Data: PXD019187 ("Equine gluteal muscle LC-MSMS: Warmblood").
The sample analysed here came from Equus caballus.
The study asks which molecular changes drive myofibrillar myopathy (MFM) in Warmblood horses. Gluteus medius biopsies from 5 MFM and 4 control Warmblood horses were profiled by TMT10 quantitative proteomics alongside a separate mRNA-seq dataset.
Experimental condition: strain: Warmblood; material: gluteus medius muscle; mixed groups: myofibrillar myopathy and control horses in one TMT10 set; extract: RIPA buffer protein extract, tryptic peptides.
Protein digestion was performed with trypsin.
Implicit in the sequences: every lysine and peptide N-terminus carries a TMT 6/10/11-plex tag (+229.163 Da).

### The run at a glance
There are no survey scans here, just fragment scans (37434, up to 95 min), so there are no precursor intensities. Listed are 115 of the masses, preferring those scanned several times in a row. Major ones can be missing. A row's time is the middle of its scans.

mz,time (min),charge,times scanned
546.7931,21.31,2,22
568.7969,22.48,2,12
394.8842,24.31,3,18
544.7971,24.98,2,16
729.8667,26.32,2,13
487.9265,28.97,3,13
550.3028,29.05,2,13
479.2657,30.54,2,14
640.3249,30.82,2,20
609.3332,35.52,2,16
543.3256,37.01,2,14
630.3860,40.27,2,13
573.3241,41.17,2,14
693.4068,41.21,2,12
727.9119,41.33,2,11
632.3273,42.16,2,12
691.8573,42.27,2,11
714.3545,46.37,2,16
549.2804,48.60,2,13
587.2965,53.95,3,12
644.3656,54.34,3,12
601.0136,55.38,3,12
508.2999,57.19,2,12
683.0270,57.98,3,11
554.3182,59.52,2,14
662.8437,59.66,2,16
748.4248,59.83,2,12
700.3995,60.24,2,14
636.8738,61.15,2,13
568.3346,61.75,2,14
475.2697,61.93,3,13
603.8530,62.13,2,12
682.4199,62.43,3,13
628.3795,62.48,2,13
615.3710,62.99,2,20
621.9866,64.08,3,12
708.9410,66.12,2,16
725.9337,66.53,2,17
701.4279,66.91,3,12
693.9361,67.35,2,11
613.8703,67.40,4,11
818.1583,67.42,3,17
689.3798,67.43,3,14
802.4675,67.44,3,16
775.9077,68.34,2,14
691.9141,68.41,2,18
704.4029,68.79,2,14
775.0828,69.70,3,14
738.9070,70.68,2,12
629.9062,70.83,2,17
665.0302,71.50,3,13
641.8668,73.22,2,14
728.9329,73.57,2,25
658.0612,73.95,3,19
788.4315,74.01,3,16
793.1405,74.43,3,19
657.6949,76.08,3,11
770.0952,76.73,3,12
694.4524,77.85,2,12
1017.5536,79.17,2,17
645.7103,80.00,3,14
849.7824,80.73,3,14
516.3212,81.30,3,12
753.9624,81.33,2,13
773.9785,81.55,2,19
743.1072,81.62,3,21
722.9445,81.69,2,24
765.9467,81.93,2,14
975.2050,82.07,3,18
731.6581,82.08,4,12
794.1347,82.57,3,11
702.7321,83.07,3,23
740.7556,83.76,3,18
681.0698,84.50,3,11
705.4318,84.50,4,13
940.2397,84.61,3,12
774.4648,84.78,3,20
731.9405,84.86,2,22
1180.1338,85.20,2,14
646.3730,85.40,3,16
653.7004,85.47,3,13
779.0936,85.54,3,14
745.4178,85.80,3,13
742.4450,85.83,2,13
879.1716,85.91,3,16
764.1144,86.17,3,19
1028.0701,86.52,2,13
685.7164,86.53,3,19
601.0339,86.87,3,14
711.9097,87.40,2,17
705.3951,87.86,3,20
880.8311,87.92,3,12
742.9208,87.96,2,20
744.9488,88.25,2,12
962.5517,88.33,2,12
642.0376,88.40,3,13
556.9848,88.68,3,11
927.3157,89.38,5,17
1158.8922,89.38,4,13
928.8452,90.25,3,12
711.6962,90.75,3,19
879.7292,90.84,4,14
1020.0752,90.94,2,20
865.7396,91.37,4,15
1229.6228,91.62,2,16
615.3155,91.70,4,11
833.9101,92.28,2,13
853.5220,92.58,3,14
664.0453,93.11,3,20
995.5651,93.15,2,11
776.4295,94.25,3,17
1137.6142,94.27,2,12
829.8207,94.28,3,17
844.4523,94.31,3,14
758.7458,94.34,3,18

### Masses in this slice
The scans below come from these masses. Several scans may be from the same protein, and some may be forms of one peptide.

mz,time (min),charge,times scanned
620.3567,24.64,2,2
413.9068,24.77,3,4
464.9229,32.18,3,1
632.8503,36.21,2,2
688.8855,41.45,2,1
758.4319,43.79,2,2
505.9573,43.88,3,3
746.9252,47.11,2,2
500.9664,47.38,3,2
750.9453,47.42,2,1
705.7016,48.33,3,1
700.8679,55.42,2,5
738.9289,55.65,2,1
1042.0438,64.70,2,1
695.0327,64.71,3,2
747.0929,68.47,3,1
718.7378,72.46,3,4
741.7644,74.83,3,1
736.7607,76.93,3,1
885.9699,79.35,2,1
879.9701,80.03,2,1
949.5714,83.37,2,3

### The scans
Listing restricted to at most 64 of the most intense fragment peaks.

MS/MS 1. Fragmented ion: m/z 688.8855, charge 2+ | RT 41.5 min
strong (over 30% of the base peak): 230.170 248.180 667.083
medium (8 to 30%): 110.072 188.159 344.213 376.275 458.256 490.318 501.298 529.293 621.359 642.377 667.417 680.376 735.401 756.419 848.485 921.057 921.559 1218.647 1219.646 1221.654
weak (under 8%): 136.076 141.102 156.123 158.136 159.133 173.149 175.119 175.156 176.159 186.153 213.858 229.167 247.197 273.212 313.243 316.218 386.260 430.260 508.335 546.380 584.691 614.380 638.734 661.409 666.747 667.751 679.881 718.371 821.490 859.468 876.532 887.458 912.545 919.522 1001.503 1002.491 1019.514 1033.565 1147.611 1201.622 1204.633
Peak annotations: 230.170 = cleaved tag, 316.218 = a1+, 344.213 = b1+, 376.275 = y1+, 430.260 = a2+, 458.256 = b2+, 490.318 = y2+, 501.298 = a3+, 529.293 = b3+, 614.380 = a4+, 621.359 = y3+, 642.377 = b4+, 679.881 = prec-H2O++, 680.376 = prec-NH3++, 718.371 = y4-NH3+, 735.401 = y4+, 756.419 = b5+, 848.485 = y5+, 859.468 = a6+, 887.458 = b6+, 919.522 = y6+, 1001.503 = b7+, 1002.491 = b7+ 13C, 1033.565 = y7+
Proposed peptides:
* NNAINMNK 99%
Source protein: Nebulin (NEB, F6U1P4)

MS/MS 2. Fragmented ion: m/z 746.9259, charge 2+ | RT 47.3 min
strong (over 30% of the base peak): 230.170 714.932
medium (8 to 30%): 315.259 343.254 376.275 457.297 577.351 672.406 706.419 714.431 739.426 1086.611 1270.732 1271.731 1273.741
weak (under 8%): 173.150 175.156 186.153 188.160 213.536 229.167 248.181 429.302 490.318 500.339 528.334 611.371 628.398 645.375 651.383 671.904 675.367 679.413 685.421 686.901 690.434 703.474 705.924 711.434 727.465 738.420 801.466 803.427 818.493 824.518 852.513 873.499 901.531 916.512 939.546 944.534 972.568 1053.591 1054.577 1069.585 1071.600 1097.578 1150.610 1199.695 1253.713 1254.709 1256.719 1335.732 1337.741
Peak annotations: 230.170 = cleaved tag, 315.259 = a1+, 343.254 = b1+, 376.275 = y1+, 429.302 = a2+, 457.297 = b2+, 490.318 = y2+, 500.339 = a3+, 528.334 = b3+, 577.351 = y3+, 611.371 = b4-CH4SO+, 675.367 = b4+, 690.434 = y4+, 714.932 = prec-CH4SO++, 738.420 = prec-NH3++, 739.426 = b5-CH4SO+, 801.466 = y5-NH3+, 803.427 = b5+, 818.493 = y5+, 852.513 = b6-CH4SO+, 901.531 = y6-CH4SO+, 916.512 = b6+, 939.546 = b7-CH4SO+, 972.568 = y7-CH4SO+, 1053.591 = b8-CH4SO+, 1054.577 = b8-CH4SO+ 13C, 1086.611 = y8-CH4SO+, 1150.610 = y8+
Proposed peptides:
* INAM[+15.9949]QISNK 99%
Source protein: Nebulin (NEB, F6U1P4)

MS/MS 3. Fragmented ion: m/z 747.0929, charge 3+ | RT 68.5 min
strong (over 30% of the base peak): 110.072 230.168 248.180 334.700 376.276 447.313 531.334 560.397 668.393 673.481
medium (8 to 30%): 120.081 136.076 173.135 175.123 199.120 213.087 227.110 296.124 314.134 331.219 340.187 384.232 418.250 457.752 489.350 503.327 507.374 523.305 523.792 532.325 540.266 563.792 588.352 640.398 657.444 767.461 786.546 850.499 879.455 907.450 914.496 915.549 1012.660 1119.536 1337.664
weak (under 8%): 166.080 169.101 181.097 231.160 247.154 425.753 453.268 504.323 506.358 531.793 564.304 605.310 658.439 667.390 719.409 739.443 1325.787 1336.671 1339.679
Peak annotations: 110.072 = immonium H, 213.087 = PD internal, 230.168 = cleaved tag, 296.124 = PDT-H2O internal, 314.134 = PDT internal, 331.219 = b1+, 334.700 = b4++, 340.187 = PEI internal, 376.276 = y1+, 384.232 = b5++, 418.250 = b2+, 447.313 = y2+, 453.268 = PEIL internal, 457.752 = b6++, 531.334 = b3+, 560.397 = y3+, 563.792 = b8++, 605.310 = b9-H2O++, 640.398 = a4+, 668.393 = b4+, 673.481 = y4+, 767.461 = b5+, 850.499 = b6-CH4SO+, 914.496 = b6+, 1012.660 = y7+, 1325.787 = y10+
Proposed peptides:
* TSIHVM[+15.9949]PDTPEILLAK 99%
Source protein: Nebulin (NEB, F6U1P4)

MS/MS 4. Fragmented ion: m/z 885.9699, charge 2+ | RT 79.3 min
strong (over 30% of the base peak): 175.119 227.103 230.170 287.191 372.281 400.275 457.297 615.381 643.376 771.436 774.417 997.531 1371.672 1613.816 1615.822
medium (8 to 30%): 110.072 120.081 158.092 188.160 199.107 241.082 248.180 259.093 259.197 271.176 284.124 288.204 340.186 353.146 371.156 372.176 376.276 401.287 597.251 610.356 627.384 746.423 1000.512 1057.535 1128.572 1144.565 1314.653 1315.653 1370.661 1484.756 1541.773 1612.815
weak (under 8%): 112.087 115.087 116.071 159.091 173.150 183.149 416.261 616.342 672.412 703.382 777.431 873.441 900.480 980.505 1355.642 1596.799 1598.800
Peak annotations: 112.087 = immonium R-NH3, 158.092 = y1-NH3+, 159.091 = immonium W, 175.119 = y1+, 199.107 = PE-CO internal, 227.103 = PE internal, 230.170 = cleaved tag, 259.197 = a1+, 271.176 = y2-NH3+, 284.124 = PEG internal, 287.191 = b1+, 288.204 = y2+, 340.186 = PEI internal, 371.156 = PEGS internal, 372.281 = a2+, 400.275 = b2+, 401.287 = y3+, 457.297 = b3+, 597.251 = PEGSPE internal, 610.356 = y5-NH3+, 615.381 = a4+, 627.384 = y5+, 643.376 = b4+, 746.423 = a5+, 771.436 = y7+, 774.417 = b5+, 900.480 = y8+, 980.505 = y9-NH3+, 997.531 = y9+, 1000.512 = b7+, 1057.535 = b8+, 1128.572 = y10+, 1144.565 = b9+, 1314.653 = y11+, 1315.653 = y11+ 13C, 1370.661 = b11+, 1371.672 = y12+, 1484.756 = y13+
Proposed peptides:
* GIGWMPEGSPEILR 99%
Source protein: Nebulin (NEB, F6U1P4)

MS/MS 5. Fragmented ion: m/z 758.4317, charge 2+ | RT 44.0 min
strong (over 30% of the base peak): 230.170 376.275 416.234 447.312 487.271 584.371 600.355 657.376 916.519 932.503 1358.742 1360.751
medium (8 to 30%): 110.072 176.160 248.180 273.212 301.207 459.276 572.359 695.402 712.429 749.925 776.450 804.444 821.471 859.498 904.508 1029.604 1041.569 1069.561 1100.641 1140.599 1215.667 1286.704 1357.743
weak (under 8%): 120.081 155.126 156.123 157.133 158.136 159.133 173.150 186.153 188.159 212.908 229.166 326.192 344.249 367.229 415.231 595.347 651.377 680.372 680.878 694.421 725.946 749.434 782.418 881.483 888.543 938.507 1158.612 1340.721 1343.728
Peak annotations: 110.072 = immonium H, 120.081 = immonium F, 230.170 = cleaved tag, 273.212 = a1+, 301.207 = b1+, 376.275 = y1+, 416.234 = b2+, 447.312 = y2+, 459.276 = a3+, 487.271 = b3+, 572.359 = a4+, 584.371 = y3+, 600.355 = b4+, 657.376 = b5+, 694.421 = y4-H2O+, 695.402 = y4-NH3+, 712.429 = y4+, 749.434 = prec-H2O++, 749.925 = prec-NH3++, 776.450 = a6+, 804.444 = b6+, 859.498 = y5+, 904.508 = a7+, 916.519 = y6+, 932.503 = b7+, 1029.604 = y7+, 1041.569 = a8+, 1069.561 = b8+, 1100.641 = y8+, 1140.599 = b9+, 1215.667 = y9+
Proposed peptides:
* ADAIGFQHAK 99%
Source protein: Nebulin (NEB, F6U1P4)

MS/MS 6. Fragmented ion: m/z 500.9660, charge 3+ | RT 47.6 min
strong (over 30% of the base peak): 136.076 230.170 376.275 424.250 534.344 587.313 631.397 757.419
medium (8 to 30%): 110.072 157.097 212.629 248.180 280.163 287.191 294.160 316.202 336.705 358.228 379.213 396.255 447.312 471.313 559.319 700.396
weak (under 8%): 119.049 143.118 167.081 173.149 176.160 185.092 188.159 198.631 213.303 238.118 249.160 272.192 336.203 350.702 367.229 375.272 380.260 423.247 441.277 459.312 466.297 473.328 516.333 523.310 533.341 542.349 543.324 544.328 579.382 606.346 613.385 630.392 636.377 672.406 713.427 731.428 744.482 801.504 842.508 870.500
Peak annotations: 110.072 = immonium H, 136.076 = immonium Y, 157.097 = PS-CO internal, 167.081 = PS-H2O internal, 185.092 = PS internal, 212.629 = b2++, 230.170 = cleaved tag, 287.191 = b1+, 294.160 = b3++, 316.202 = y4++, 350.702 = b4++, 376.275 = y1+, 379.213 = b5++, 396.255 = a2+, 424.250 = b2+, 447.312 = y2+, 516.333 = y3-H2O+, 534.344 = y3+, 559.319 = a3+, 587.313 = b3+, 613.385 = y4-H2O+, 631.397 = y4+, 672.406 = a4+, 700.396 = b4+, 744.482 = y5+, 757.419 = b5+, 801.504 = y6+, 842.508 = a6+, 870.500 = b6+
Proposed peptides:
* GHYIGLPSAK 99%
Source protein: Nebulin (NEB, F6U1P4)

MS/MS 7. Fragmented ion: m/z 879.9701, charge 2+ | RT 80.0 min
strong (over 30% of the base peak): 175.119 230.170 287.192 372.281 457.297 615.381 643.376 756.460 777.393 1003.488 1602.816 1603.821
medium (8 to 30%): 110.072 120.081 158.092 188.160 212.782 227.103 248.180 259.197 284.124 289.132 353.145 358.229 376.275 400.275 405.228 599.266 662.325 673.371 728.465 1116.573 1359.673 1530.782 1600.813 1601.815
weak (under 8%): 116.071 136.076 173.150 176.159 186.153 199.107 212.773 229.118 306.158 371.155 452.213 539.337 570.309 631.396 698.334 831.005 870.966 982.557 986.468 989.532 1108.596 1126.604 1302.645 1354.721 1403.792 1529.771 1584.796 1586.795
Peak annotations: 158.092 = y1-NH3+, 175.119 = y1+, 199.107 = PE-CO internal, 227.103 = PE internal, 229.118 = VE internal, 230.170 = cleaved tag, 259.197 = a1+, 284.124 = PEG internal, 287.192 = b1+, 289.132 = y2-NH3+, 306.158 = y2+, 371.155 = PEGS internal, 372.281 = a2+, 400.275 = b2+, 405.228 = y3+, 457.297 = b3+, 599.266 = PEGSVE internal, 615.381 = a4+, 643.376 = b4+, 728.465 = a5+, 756.460 = b5+, 777.393 = y7+, 870.966 = prec-H2O++, 982.557 = b7+, 986.468 = y9-NH3+, 1003.488 = y9+, 1108.596 = b9-H2O+, 1116.573 = y10+, 1126.604 = b9+, 1302.645 = y11+, 1354.721 = b11+, 1359.673 = y12+
Proposed peptides:
* GIGWLPEGSVEVMR 99%
Source protein: Nebulin (NEB, F6U1P4)

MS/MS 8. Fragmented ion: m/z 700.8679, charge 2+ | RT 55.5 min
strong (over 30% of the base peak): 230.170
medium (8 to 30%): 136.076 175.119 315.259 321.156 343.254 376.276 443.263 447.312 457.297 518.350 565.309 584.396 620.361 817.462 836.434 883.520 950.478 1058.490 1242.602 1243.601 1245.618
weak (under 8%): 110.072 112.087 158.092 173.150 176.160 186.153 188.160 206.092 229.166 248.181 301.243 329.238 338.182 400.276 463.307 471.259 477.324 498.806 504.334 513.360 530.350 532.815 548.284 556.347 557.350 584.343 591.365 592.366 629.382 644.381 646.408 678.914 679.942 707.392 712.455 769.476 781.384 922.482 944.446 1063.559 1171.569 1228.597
Peak annotations: 112.087 = immonium R-NH3, 136.076 = immonium Y, 158.092 = y1-NH3+, 175.119 = y1+, 230.170 = cleaved tag, 315.259 = a1+, 321.156 = y2-NH3+, 338.182 = y2+, 343.254 = b1+, 457.297 = b2+, 548.284 = y4-NH3+, 565.309 = y4+, 592.366 = a3+, 620.361 = b3+, 707.392 = b4+, 781.384 = y6+, 836.434 = b5+, 922.482 = a6+, 944.446 = y7+, 950.478 = b6+, 1058.490 = y8+, 1063.559 = b7+
Proposed peptides:
* INYSENLYR 99%
Source protein: Nebulin (NEB, F6U1P4)

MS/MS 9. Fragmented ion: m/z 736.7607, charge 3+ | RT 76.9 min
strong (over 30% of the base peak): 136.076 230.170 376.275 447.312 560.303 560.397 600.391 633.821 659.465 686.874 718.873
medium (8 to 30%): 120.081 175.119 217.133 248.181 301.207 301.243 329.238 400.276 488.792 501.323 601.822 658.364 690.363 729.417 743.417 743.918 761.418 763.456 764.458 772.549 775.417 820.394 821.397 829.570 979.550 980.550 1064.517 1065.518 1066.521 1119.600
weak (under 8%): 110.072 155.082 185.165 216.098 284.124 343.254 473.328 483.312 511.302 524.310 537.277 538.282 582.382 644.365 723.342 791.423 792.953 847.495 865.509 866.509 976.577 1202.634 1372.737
Peak annotations: 120.081 = immonium F, 230.170 = cleaved tag, 376.275 = y1+, 447.312 = y2+, 560.303 = b8++, 560.397 = y3+, 633.821 = b9++, 659.465 = y4+, 690.363 = b10++, 718.873 = b11++, 772.549 = y5+, 775.417 = b12++, 791.423 = b5-NH3+, 829.570 = y6+, 1119.600 = b8+, 1202.634 = b9-CH4SO+, 1372.737 = b11-CH4SO+
Proposed peptides:
* TRFSSPVDM[+15.9949]LGIVLAK 99%
Source protein: Nebulin (NEB, F6U1P4)
Probable second peptide in the scan: AVTVYTNYPFPGETFNR (3+, m/z 735.70): 175.119 = y1+, 400.276 = b2+, 501.323 = b3+, 537.277 = y4+, 600.391 = b4+, 723.342 = y6+, 763.456 = b5+, 820.394 = y7+, 1064.517 = y9+

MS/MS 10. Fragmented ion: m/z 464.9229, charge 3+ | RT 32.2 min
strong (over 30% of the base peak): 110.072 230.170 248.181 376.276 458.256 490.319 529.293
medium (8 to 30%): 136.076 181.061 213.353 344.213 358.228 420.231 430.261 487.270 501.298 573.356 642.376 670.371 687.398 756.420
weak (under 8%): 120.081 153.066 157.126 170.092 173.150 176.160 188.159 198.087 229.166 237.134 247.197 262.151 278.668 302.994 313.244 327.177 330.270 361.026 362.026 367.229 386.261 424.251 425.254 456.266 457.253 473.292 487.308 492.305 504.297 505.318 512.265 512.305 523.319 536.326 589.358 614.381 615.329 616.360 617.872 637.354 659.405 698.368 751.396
Compared with scan 1, the neutral mass is about 15.99 Da heavier. Shared peaks include scan 1's b1+, b2+, b3+, b4+, b5+, y1+ and y2+. Moved by the same mass: scan 1's y3+ to 637.354, y4+ to 751.396.
Peak annotations: 230.170 = cleaved tag, 344.213 = b1+, 376.276 = y1+, 430.261 = a2+, 458.256 = b2+, 473.292 = y2-NH3+, 490.319 = y2+, 501.298 = a3+, 512.265 = b3-NH3+, 529.293 = b3+, 573.356 = y3-CH4SO+, 614.381 = a4+, 637.354 = y3+, 642.376 = b4+, 687.398 = y4-CH4SO+, 751.396 = y4+, 756.420 = b5+
Proposed peptides:
* NNAINM[+15.9949]NK 99%
Source protein: Nebulin (NEB, F6U1P4)

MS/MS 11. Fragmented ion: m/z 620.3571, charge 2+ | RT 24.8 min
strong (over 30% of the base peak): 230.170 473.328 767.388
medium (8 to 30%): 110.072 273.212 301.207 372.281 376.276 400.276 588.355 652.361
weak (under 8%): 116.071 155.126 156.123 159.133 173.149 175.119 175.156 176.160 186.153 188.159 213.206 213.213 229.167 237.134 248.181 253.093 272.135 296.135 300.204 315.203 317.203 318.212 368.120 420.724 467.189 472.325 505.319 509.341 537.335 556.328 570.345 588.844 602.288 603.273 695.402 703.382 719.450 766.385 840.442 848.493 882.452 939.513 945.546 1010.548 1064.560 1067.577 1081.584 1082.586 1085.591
Peak annotations: 110.072 = immonium H, 230.170 = cleaved tag, 237.134 = VH internal, 253.093 = HD internal, 273.212 = a1+, 301.207 = b1+, 368.120 = HDD internal, 372.281 = a2+, 376.276 = y1+, 400.276 = b2+, 420.724 = y5++, 467.189 = VHDD internal, 473.328 = y2+, 509.341 = a3+, 537.335 = b3+, 570.345 = y3-H2O+, 588.355 = y3+, 652.361 = b4+, 703.382 = y4+, 767.388 = b5+, 840.442 = y5+, 939.513 = y6+
Proposed peptides:
* AVHDDPK 99%
Source protein: Nebulin (NEB, F6U1P4)

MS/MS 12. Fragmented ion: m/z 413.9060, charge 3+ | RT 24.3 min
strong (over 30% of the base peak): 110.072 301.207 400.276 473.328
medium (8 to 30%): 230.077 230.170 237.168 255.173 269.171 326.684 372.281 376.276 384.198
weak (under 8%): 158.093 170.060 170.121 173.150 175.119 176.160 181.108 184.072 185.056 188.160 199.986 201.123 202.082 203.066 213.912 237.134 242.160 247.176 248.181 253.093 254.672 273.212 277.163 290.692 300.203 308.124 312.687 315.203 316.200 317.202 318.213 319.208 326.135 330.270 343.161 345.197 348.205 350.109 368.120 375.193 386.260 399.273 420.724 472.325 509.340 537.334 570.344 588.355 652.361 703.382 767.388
Same neutral mass as scan 11, at another charge. Recurring here: that scan's b3+, b4+, b5+, y1+, y2+, y3+, y4+ and y5++.
Peak annotations: 110.072 = immonium H, 230.170 = cleaved tag, 237.134 = VH internal, 237.168 = y2++, 253.093 = HD internal, 269.171 = b3++, 273.212 = a1+, 301.207 = b1+, 326.684 = b4++, 368.120 = HDD internal, 372.281 = a2+, 375.193 = b5-H2O++, 376.276 = y1+, 384.198 = b5++, 400.276 = b2+, 420.724 = y5++, 473.328 = y2+, 509.340 = a3+, 537.334 = b3+, 570.344 = y3-H2O+, 588.355 = y3+, 652.361 = b4+, 703.382 = y4+, 767.388 = b5+
Proposed peptides:
* AVHDDPK 99%
Source protein: Nebulin (NEB, F6U1P4)

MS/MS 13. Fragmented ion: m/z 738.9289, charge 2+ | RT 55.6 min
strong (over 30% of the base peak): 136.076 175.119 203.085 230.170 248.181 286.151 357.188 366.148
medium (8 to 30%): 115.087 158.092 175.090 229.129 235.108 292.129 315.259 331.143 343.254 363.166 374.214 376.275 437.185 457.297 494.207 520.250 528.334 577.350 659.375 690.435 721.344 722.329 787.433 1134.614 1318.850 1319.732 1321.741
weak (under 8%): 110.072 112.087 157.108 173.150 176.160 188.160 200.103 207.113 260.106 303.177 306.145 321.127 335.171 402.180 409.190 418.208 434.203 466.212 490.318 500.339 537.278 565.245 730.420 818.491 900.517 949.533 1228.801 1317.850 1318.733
Relative to scan 2, this peptide measures about 15.99 Da lighter. Shared peaks include that scan's b1+, b2+, b3+, y1+, y2+, y3+, y4+ and y5+. Shifted by that mass: scan 2's b4+ to 659.375, b5+ to 787.433, b6+ to 900.517, y8+ to 1134.614.
Peak annotations: 230.170 = cleaved tag, 315.259 = a1+, 343.254 = b1+, 376.275 = y1+, 457.297 = b2+, 490.318 = y2+, 500.339 = a3+, 528.334 = b3+, 577.350 = y3+, 659.375 = b4+, 690.435 = y4+, 730.420 = prec-NH3++, 787.433 = b5+, 818.491 = y5+, 900.517 = b6+, 949.533 = y6+, 1134.614 = y8+
Proposed peptides:
* INAMQISNK 99%
Source protein: Nebulin (NEB, F6U1P4)

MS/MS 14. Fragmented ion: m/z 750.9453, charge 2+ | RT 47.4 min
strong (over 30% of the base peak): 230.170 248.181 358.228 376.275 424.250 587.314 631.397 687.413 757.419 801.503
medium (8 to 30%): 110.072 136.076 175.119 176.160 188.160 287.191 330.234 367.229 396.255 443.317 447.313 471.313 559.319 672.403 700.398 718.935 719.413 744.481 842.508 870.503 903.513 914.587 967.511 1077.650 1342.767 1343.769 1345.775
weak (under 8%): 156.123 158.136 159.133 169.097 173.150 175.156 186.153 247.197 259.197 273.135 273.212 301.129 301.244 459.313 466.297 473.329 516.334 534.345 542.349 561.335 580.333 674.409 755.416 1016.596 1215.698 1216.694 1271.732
Same neutral mass as scan 6, in a different charge state and at about the same time. The peaks in common include scan 6's b5+, b6+, y1+, y2+, y3+, y4+, y5+ and y6+.
Peak annotations: 110.072 = immonium H, 136.076 = immonium Y, 230.170 = cleaved tag, 259.197 = a1+, 273.135 = HY-CO internal, 287.191 = b1+, 301.129 = HY internal, 376.275 = y1+, 396.255 = a2+, 424.250 = b2+, 447.313 = y2+, 516.334 = y3-H2O+, 534.345 = y3+, 559.319 = a3+, 587.314 = b3+, 631.397 = y4+, 672.403 = a4+, 700.398 = b4+, 744.481 = y5+, 757.419 = b5+, 801.503 = y6+, 842.508 = a6+, 870.503 = b6+, 914.587 = y7+, 1077.650 = y8+
Proposed peptides:
* GHYIGLPSAK 99%
Source protein: Nebulin (NEB, F6U1P4)

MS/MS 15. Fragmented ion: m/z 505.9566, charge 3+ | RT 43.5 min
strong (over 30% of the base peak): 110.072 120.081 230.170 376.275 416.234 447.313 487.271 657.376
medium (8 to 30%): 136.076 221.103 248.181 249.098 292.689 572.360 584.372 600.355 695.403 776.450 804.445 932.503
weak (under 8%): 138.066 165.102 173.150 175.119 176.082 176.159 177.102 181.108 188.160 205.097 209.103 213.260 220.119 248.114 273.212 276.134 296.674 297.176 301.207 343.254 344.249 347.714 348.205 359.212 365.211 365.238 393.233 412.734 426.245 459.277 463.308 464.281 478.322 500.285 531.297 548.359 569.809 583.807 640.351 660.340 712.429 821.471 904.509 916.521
Same neutral mass as scan 5, in a different charge state and at about the same time. Shared peaks include scan 5's b5+, b6+, b7+, y1+, y2+, y3+, y4+ and y6+.
Peak annotations: 110.072 = immonium H, 120.081 = immonium F, 177.102 = GF-CO internal, 181.108 = HA-CO internal, 205.097 = GF internal, 209.103 = HA internal, 230.170 = cleaved tag, 273.212 = a1+, 276.134 = FQ internal, 292.689 = y3++, 301.207 = b1+, 348.205 = y4-NH3++, 376.275 = y1+, 416.234 = b2+, 447.313 = y2+, 459.277 = a3+, 487.271 = b3+, 500.285 = prec-NH3+++, 572.360 = a4+, 584.372 = y3+, 600.355 = b4+, 657.376 = b5+, 695.403 = y4-NH3+, 712.429 = y4+, 776.450 = a6+, 804.445 = b6+, 904.509 = a7+, 916.521 = y6+, 932.503 = b7+
Proposed peptides:
* ADAIGFQHAK 99%
Source protein: Nebulin (NEB, F6U1P4)

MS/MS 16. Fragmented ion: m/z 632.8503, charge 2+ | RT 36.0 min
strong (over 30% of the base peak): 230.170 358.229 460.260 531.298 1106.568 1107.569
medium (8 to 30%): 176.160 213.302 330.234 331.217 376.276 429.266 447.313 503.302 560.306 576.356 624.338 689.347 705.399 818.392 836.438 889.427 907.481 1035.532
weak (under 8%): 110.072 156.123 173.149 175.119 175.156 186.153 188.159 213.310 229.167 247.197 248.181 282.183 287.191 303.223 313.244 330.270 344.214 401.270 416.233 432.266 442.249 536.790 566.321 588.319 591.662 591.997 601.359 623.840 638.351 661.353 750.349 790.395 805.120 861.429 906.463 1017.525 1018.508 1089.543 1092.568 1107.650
Peak annotations: 230.170 = cleaved tag, 330.234 = a1+, 358.229 = b1+, 376.276 = y1+, 401.270 = a2+, 429.266 = b2+, 447.313 = y2+, 560.306 = b3+, 576.356 = y3+, 624.338 = prec-NH3++, 661.353 = a4+, 689.347 = b4+, 705.399 = y4+, 790.395 = a5+, 818.392 = b5+, 836.438 = y5+, 861.429 = a6+, 889.427 = b6+, 907.481 = y6+
Proposed peptides:
* QAMEEAK 99%
Source protein: Nebulin (NEB, F6U1P4)

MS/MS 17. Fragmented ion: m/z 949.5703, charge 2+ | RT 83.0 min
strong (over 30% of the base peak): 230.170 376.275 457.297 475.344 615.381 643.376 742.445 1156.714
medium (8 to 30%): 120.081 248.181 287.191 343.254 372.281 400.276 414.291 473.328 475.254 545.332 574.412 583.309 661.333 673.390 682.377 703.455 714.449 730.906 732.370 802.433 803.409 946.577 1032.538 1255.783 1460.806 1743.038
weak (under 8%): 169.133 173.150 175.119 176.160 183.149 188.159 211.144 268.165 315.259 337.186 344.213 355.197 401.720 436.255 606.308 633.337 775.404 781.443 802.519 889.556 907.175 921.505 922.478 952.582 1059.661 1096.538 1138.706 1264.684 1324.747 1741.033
Peak annotations: 183.149 = PI-CO internal, 211.144 = PI internal, 230.170 = cleaved tag, 268.165 = PIG internal, 287.191 = b1+, 355.197 = PIGS internal, 372.281 = a2+, 376.275 = y1+, 400.276 = b2+, 457.297 = b3+, 475.344 = y2+, 574.412 = y3+, 583.309 = PIGSVE internal, 615.381 = a4+, 643.376 = b4+, 703.455 = y4+, 714.449 = a5+, 742.445 = b5+, 802.519 = y5+, 889.556 = y6+, 946.577 = y7+, 952.582 = b7+, 1059.661 = y8+, 1138.706 = y9-H2O+, 1156.714 = y9+, 1255.783 = y10+, 1324.747 = b11+
Proposed peptides:
* GIGWVPIGSVEVVK 95%
Source protein: Nebulin (NEB, F6U1P4)

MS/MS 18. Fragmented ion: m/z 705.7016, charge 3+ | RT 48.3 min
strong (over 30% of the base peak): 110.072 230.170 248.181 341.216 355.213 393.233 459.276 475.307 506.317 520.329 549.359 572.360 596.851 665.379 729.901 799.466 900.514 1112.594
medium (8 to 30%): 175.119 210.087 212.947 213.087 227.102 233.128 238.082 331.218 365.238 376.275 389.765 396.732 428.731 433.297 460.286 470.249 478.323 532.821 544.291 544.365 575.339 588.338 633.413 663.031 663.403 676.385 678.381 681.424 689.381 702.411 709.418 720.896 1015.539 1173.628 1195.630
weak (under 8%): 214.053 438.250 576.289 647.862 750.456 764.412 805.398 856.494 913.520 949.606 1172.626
Peak annotations: 110.072 = immonium H, 175.119 = y1+, 230.170 = cleaved tag, 331.218 = b1+, 355.213 = b4++, 428.731 = b5++, 459.276 = b2+, 460.286 = y4+, 544.365 = a3+, 572.360 = b3+, 681.424 = a4+, 702.411 = y6+, 709.418 = b4+, 799.466 = y7+, 900.514 = y8+, 1015.539 = y9+, 1112.594 = y10+, 1195.630 = y11-CH4SO+
Proposed peptides:
* TQIHM[+15.9949]M[+15.9949]PDTPEITLAR 90%
Source protein: Nebulin (NEB, F6U1P4)

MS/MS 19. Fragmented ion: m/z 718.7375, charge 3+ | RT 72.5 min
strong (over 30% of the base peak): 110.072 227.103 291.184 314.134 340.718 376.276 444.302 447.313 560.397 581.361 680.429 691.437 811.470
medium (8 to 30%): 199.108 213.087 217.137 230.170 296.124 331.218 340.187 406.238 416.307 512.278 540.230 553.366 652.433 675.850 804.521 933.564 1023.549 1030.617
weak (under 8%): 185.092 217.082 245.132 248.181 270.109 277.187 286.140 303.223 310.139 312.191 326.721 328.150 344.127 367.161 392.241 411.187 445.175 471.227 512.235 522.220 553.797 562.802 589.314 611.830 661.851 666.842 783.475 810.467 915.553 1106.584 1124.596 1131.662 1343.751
Peak annotations: 110.072 = immonium H, 185.092 = PD-CO internal, 199.108 = TP internal, 213.087 = PD internal, 217.082 = DT internal, 217.137 = IM-CO internal, 227.103 = PE internal, 230.170 = cleaved tag, 245.132 = IM internal, 291.184 = b3++, 296.124 = PDT-H2O internal, 303.223 = a1+, 310.139 = TPE-H2O internal, 314.134 = PDT internal, 328.150 = TPE internal, 331.218 = b1+, 340.187 = PEI internal, 340.718 = b4++, 344.127 = MPD internal, 376.276 = y1+, 406.238 = b5++, 411.187 = PDTP internal, 416.307 = a2+, 444.302 = b2+, 445.175 = MPDT internal, 447.313 = y2+, 471.227 = PEIM internal, 512.278 = b7++, 540.230 = PDTPE internal, 553.366 = a3+, 553.797 = b8-H2O++, 560.397 = y3+, 562.802 = b8++, 581.361 = b3+, 652.433 = a4+, 666.842 = b10-H2O++, 675.850 = b10++, 680.429 = b4+, 691.437 = y4+, 783.475 = a5+, 804.521 = y5+, 811.470 = b5+, 915.553 = y6-H2O+, 933.564 = y6+, 1023.549 = b7+, 1030.617 = y7+, 1106.584 = b8-H2O+, 1124.596 = b8+, 1131.662 = y8+, 1343.751 = y10+
Proposed peptides:
* TIHVMPDTPEIMLAK 99%
Source protein: Nebulin (NEB, F6U1P4)

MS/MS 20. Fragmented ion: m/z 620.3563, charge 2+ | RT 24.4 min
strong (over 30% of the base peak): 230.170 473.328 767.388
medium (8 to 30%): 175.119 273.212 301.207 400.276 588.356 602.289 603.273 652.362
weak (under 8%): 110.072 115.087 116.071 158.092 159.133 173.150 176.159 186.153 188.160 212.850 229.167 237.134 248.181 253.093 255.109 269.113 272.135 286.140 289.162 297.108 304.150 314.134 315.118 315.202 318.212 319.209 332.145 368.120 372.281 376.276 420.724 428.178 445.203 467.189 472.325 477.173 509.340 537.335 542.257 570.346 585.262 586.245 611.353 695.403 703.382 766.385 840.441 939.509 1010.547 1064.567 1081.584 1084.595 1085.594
The same precursor as scan 11 and at about the same time. Recurring here: that scan's b5+, y1+, y2+, y3+, y4+, y5+, y5++ and y6+.
Peak annotations: 110.072 = immonium H, 230.170 = cleaved tag, 237.134 = VH internal, 253.093 = HD internal, 273.212 = a1+, 301.207 = b1+, 368.120 = HDD internal, 372.281 = a2+, 376.276 = y1+, 400.276 = b2+, 420.724 = y5++, 467.189 = VHDD internal, 473.328 = y2+, 509.340 = a3+, 537.335 = b3+, 570.346 = y3-H2O+, 588.356 = y3+, 611.353 = prec-H2O++, 652.362 = b4+, 703.382 = y4+, 767.388 = b5+, 840.441 = y5+, 939.509 = y6+
Proposed peptides:
* AVHDDPK 99%
Source protein: Nebulin (NEB, F6U1P4)

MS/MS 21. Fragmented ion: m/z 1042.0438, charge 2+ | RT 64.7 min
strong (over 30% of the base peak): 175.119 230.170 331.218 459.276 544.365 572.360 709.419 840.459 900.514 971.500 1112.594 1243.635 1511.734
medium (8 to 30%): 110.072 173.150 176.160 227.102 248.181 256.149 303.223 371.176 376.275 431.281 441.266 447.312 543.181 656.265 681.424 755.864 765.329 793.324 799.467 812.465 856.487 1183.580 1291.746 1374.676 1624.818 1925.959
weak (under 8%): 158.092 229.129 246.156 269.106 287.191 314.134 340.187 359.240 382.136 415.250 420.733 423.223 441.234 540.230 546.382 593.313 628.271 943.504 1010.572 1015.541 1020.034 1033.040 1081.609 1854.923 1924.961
Relative to scan 18, this peptide measures about 32.01 Da lighter. Recurring here: scan 18's b2+, b3+, b4+, y1+, y7+, y8+, y9+ and y10+.
Peak annotations: 110.072 = immonium H, 158.092 = y1-NH3+, 175.119 = y1+, 227.102 = PE internal, 229.129 = y2-NH3+, 230.170 = cleaved tag, 246.156 = y2+, 269.106 = HM internal, 303.223 = a1+, 314.134 = PDT internal, 331.218 = b1+, 340.187 = PEI internal, 359.240 = y3+, 431.281 = a2+, 441.234 = TPEI internal, 441.266 = b2-H2O+, 459.276 = b2+, 540.230 = PDTPE internal, 544.365 = a3+, 572.360 = b3+, 681.424 = a4+, 709.419 = b4+, 755.864 = b11++, 799.467 = y7+, 812.465 = a5+, 840.459 = b5+, 900.514 = y8+, 943.504 = a6+, 971.500 = b6+, 1015.541 = y9+, 1033.040 = prec-H2O++, 1112.594 = y10+, 1183.580 = b8+, 1243.635 = y11+, 1374.676 = y12+, 1511.734 = y13+, 1624.818 = y14+
Proposed peptides:
* TQIHMMPDTPEITLAR 99%
Source protein: Nebulin (NEB, F6U1P4)

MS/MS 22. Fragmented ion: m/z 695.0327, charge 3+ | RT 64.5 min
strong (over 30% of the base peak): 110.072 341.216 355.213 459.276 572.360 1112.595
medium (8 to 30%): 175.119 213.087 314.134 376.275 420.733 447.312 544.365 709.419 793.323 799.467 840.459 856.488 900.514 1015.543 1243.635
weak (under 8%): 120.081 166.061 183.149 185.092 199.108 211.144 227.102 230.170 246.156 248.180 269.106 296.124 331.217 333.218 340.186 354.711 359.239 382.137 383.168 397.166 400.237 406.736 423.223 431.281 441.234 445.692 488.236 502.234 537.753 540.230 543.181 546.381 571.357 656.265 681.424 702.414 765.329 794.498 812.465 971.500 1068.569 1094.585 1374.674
The same neutral mass as scan 21, in a different charge state and at about the same time. Recurring here: that scan's y2+, y3+, y7+, y8+, y9+, y10+, y11+ and y12+.
Peak annotations: 110.072 = immonium H, 175.119 = y1+, 185.092 = PD-CO internal, 199.108 = TP internal, 213.087 = PD internal, 227.102 = PE internal, 230.170 = cleaved tag, 246.156 = y2+, 269.106 = HM internal, 296.124 = PDT-H2O internal, 314.134 = PDT internal, 331.217 = b1+, 340.186 = PEI internal, 355.213 = b4++, 359.239 = y3+, 400.237 = y7++, 420.733 = b5++, 431.281 = a2+, 441.234 = TPEI internal, 459.276 = b2+, 540.230 = PDTPE internal, 544.365 = a3+, 572.360 = b3+, 681.424 = a4+, 702.414 = y6+, 709.419 = b4+, 799.467 = y7+, 812.465 = a5+, 840.459 = b5+, 900.514 = y8+, 971.500 = b6+, 1015.543 = y9+, 1094.585 = y10-H2O+, 1112.595 = y10+, 1243.635 = y11+, 1374.674 = y12+
Proposed peptides:
* TQIHMMPDTPEITLAR 99%
Source protein: Nebulin (NEB, F6U1P4)

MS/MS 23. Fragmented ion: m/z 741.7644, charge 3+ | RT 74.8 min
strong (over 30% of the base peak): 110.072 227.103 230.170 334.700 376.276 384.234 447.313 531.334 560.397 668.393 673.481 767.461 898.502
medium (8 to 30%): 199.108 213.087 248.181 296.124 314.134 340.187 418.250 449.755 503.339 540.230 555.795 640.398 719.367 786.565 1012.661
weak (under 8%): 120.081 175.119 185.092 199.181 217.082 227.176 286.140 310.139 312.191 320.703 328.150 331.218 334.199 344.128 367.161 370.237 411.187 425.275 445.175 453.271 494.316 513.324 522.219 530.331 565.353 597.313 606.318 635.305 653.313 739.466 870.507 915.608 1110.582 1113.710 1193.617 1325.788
Compared with scan 3, the neutral mass is about 15.99 Da lighter. Recurring here: that scan's b5+, b5++, y1+, y2+, y3+, y4+, y7+ and y10+. Moved by the same mass, divided by the ion's charge: scan 3's b6+ to 898.502, b6++ to 449.755, b8++ to 555.795.
Peak annotations: 110.072 = immonium H, 185.092 = PD-CO internal, 199.108 = TP internal, 199.181 = IL-CO internal, 213.087 = PD internal, 217.082 = DT internal, 227.103 = PE internal, 227.176 = IL internal, 230.170 = cleaved tag, 296.124 = PDT-H2O internal, 310.139 = TPE-H2O internal, 314.134 = PDT internal, 328.150 = TPE internal, 331.218 = b1+, 334.700 = b4++, 340.187 = PEI internal, 344.128 = MPD internal, 376.276 = y1+, 384.234 = b5++, 411.187 = PDTP internal, 418.250 = b2+, 445.175 = MPDT internal, 447.313 = y2+, 449.755 = b6++, 453.271 = PEIL internal, 503.339 = a3+, 513.324 = b3-H2O+, 531.334 = b3+, 540.230 = PDTPE internal, 555.795 = b8++, 560.397 = y3+, 597.313 = b9-H2O++, 606.318 = b9++, 640.398 = a4+, 653.313 = PDTPEI internal, 668.393 = b4+, 673.481 = y4+, 719.367 = b11++, 739.466 = a5+, 767.461 = b5+, 786.565 = y5+, 870.507 = a6+, 898.502 = b6+, 915.608 = y6+, 1012.661 = y7+, 1110.582 = b8+, 1113.710 = y8+, 1193.617 = b9-H2O+, 1325.788 = y10+
Proposed peptides:
* TSIHVMPDTPEILLAK 99%
Source protein: Nebulin (NEB, F6U1P4)

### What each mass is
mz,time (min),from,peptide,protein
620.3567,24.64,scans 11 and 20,AVHDDPK,NEB
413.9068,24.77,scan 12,AVHDDPK,NEB
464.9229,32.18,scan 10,NNAINM[+15.9949]NK,NEB
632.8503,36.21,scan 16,QAMEEAK,NEB
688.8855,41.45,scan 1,NNAINMNK,NEB
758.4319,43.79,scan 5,ADAIGFQHAK,NEB
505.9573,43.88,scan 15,ADAIGFQHAK,NEB
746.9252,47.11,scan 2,INAM[+15.9949]QISNK,NEB
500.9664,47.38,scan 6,GHYIGLPSAK,NEB
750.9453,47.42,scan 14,GHYIGLPSAK,NEB
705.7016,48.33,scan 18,TQIHM[+15.9949]M[+15.9949]PDTPEITLAR,NEB
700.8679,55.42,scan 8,INYSENLYR,NEB
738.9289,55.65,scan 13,INAMQISNK,NEB
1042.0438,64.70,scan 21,TQIHMMPDTPEITLAR,NEB
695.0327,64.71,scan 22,TQIHMMPDTPEITLAR,NEB
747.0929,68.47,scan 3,TSIHVM[+15.9949]PDTPEILLAK,NEB
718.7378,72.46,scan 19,TIHVMPDTPEIMLAK,NEB
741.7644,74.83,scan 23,TSIHVMPDTPEILLAK,NEB
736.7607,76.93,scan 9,TRFSSPVDM[+15.9949]LGIVLAK,NEB
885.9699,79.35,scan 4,GIGWMPEGSPEILR,NEB
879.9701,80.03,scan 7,GIGWLPEGSVEVMR,NEB
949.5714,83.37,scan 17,GIGWVPIGSVEVVK,NEB

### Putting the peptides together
- Scans 1, 2, 3, 4, 5, 6, 7, 8, 9, 10, 11, 12, 13, 14, 15, 16, 17, 18, 19, 20, 21, 22 and 23: 14 peptides of Nebulin (NEB, F6U1P4). These scans cover residues 3195-3202, 3457-3472, 3476-3491, 3535-3541, 3566-3581, 3632-3645, 3701-3715, 3943-3958, 4361-4374, 4445-4453, 4471-4480, 4500-4509 and 4604-4617 of its 8067 residues.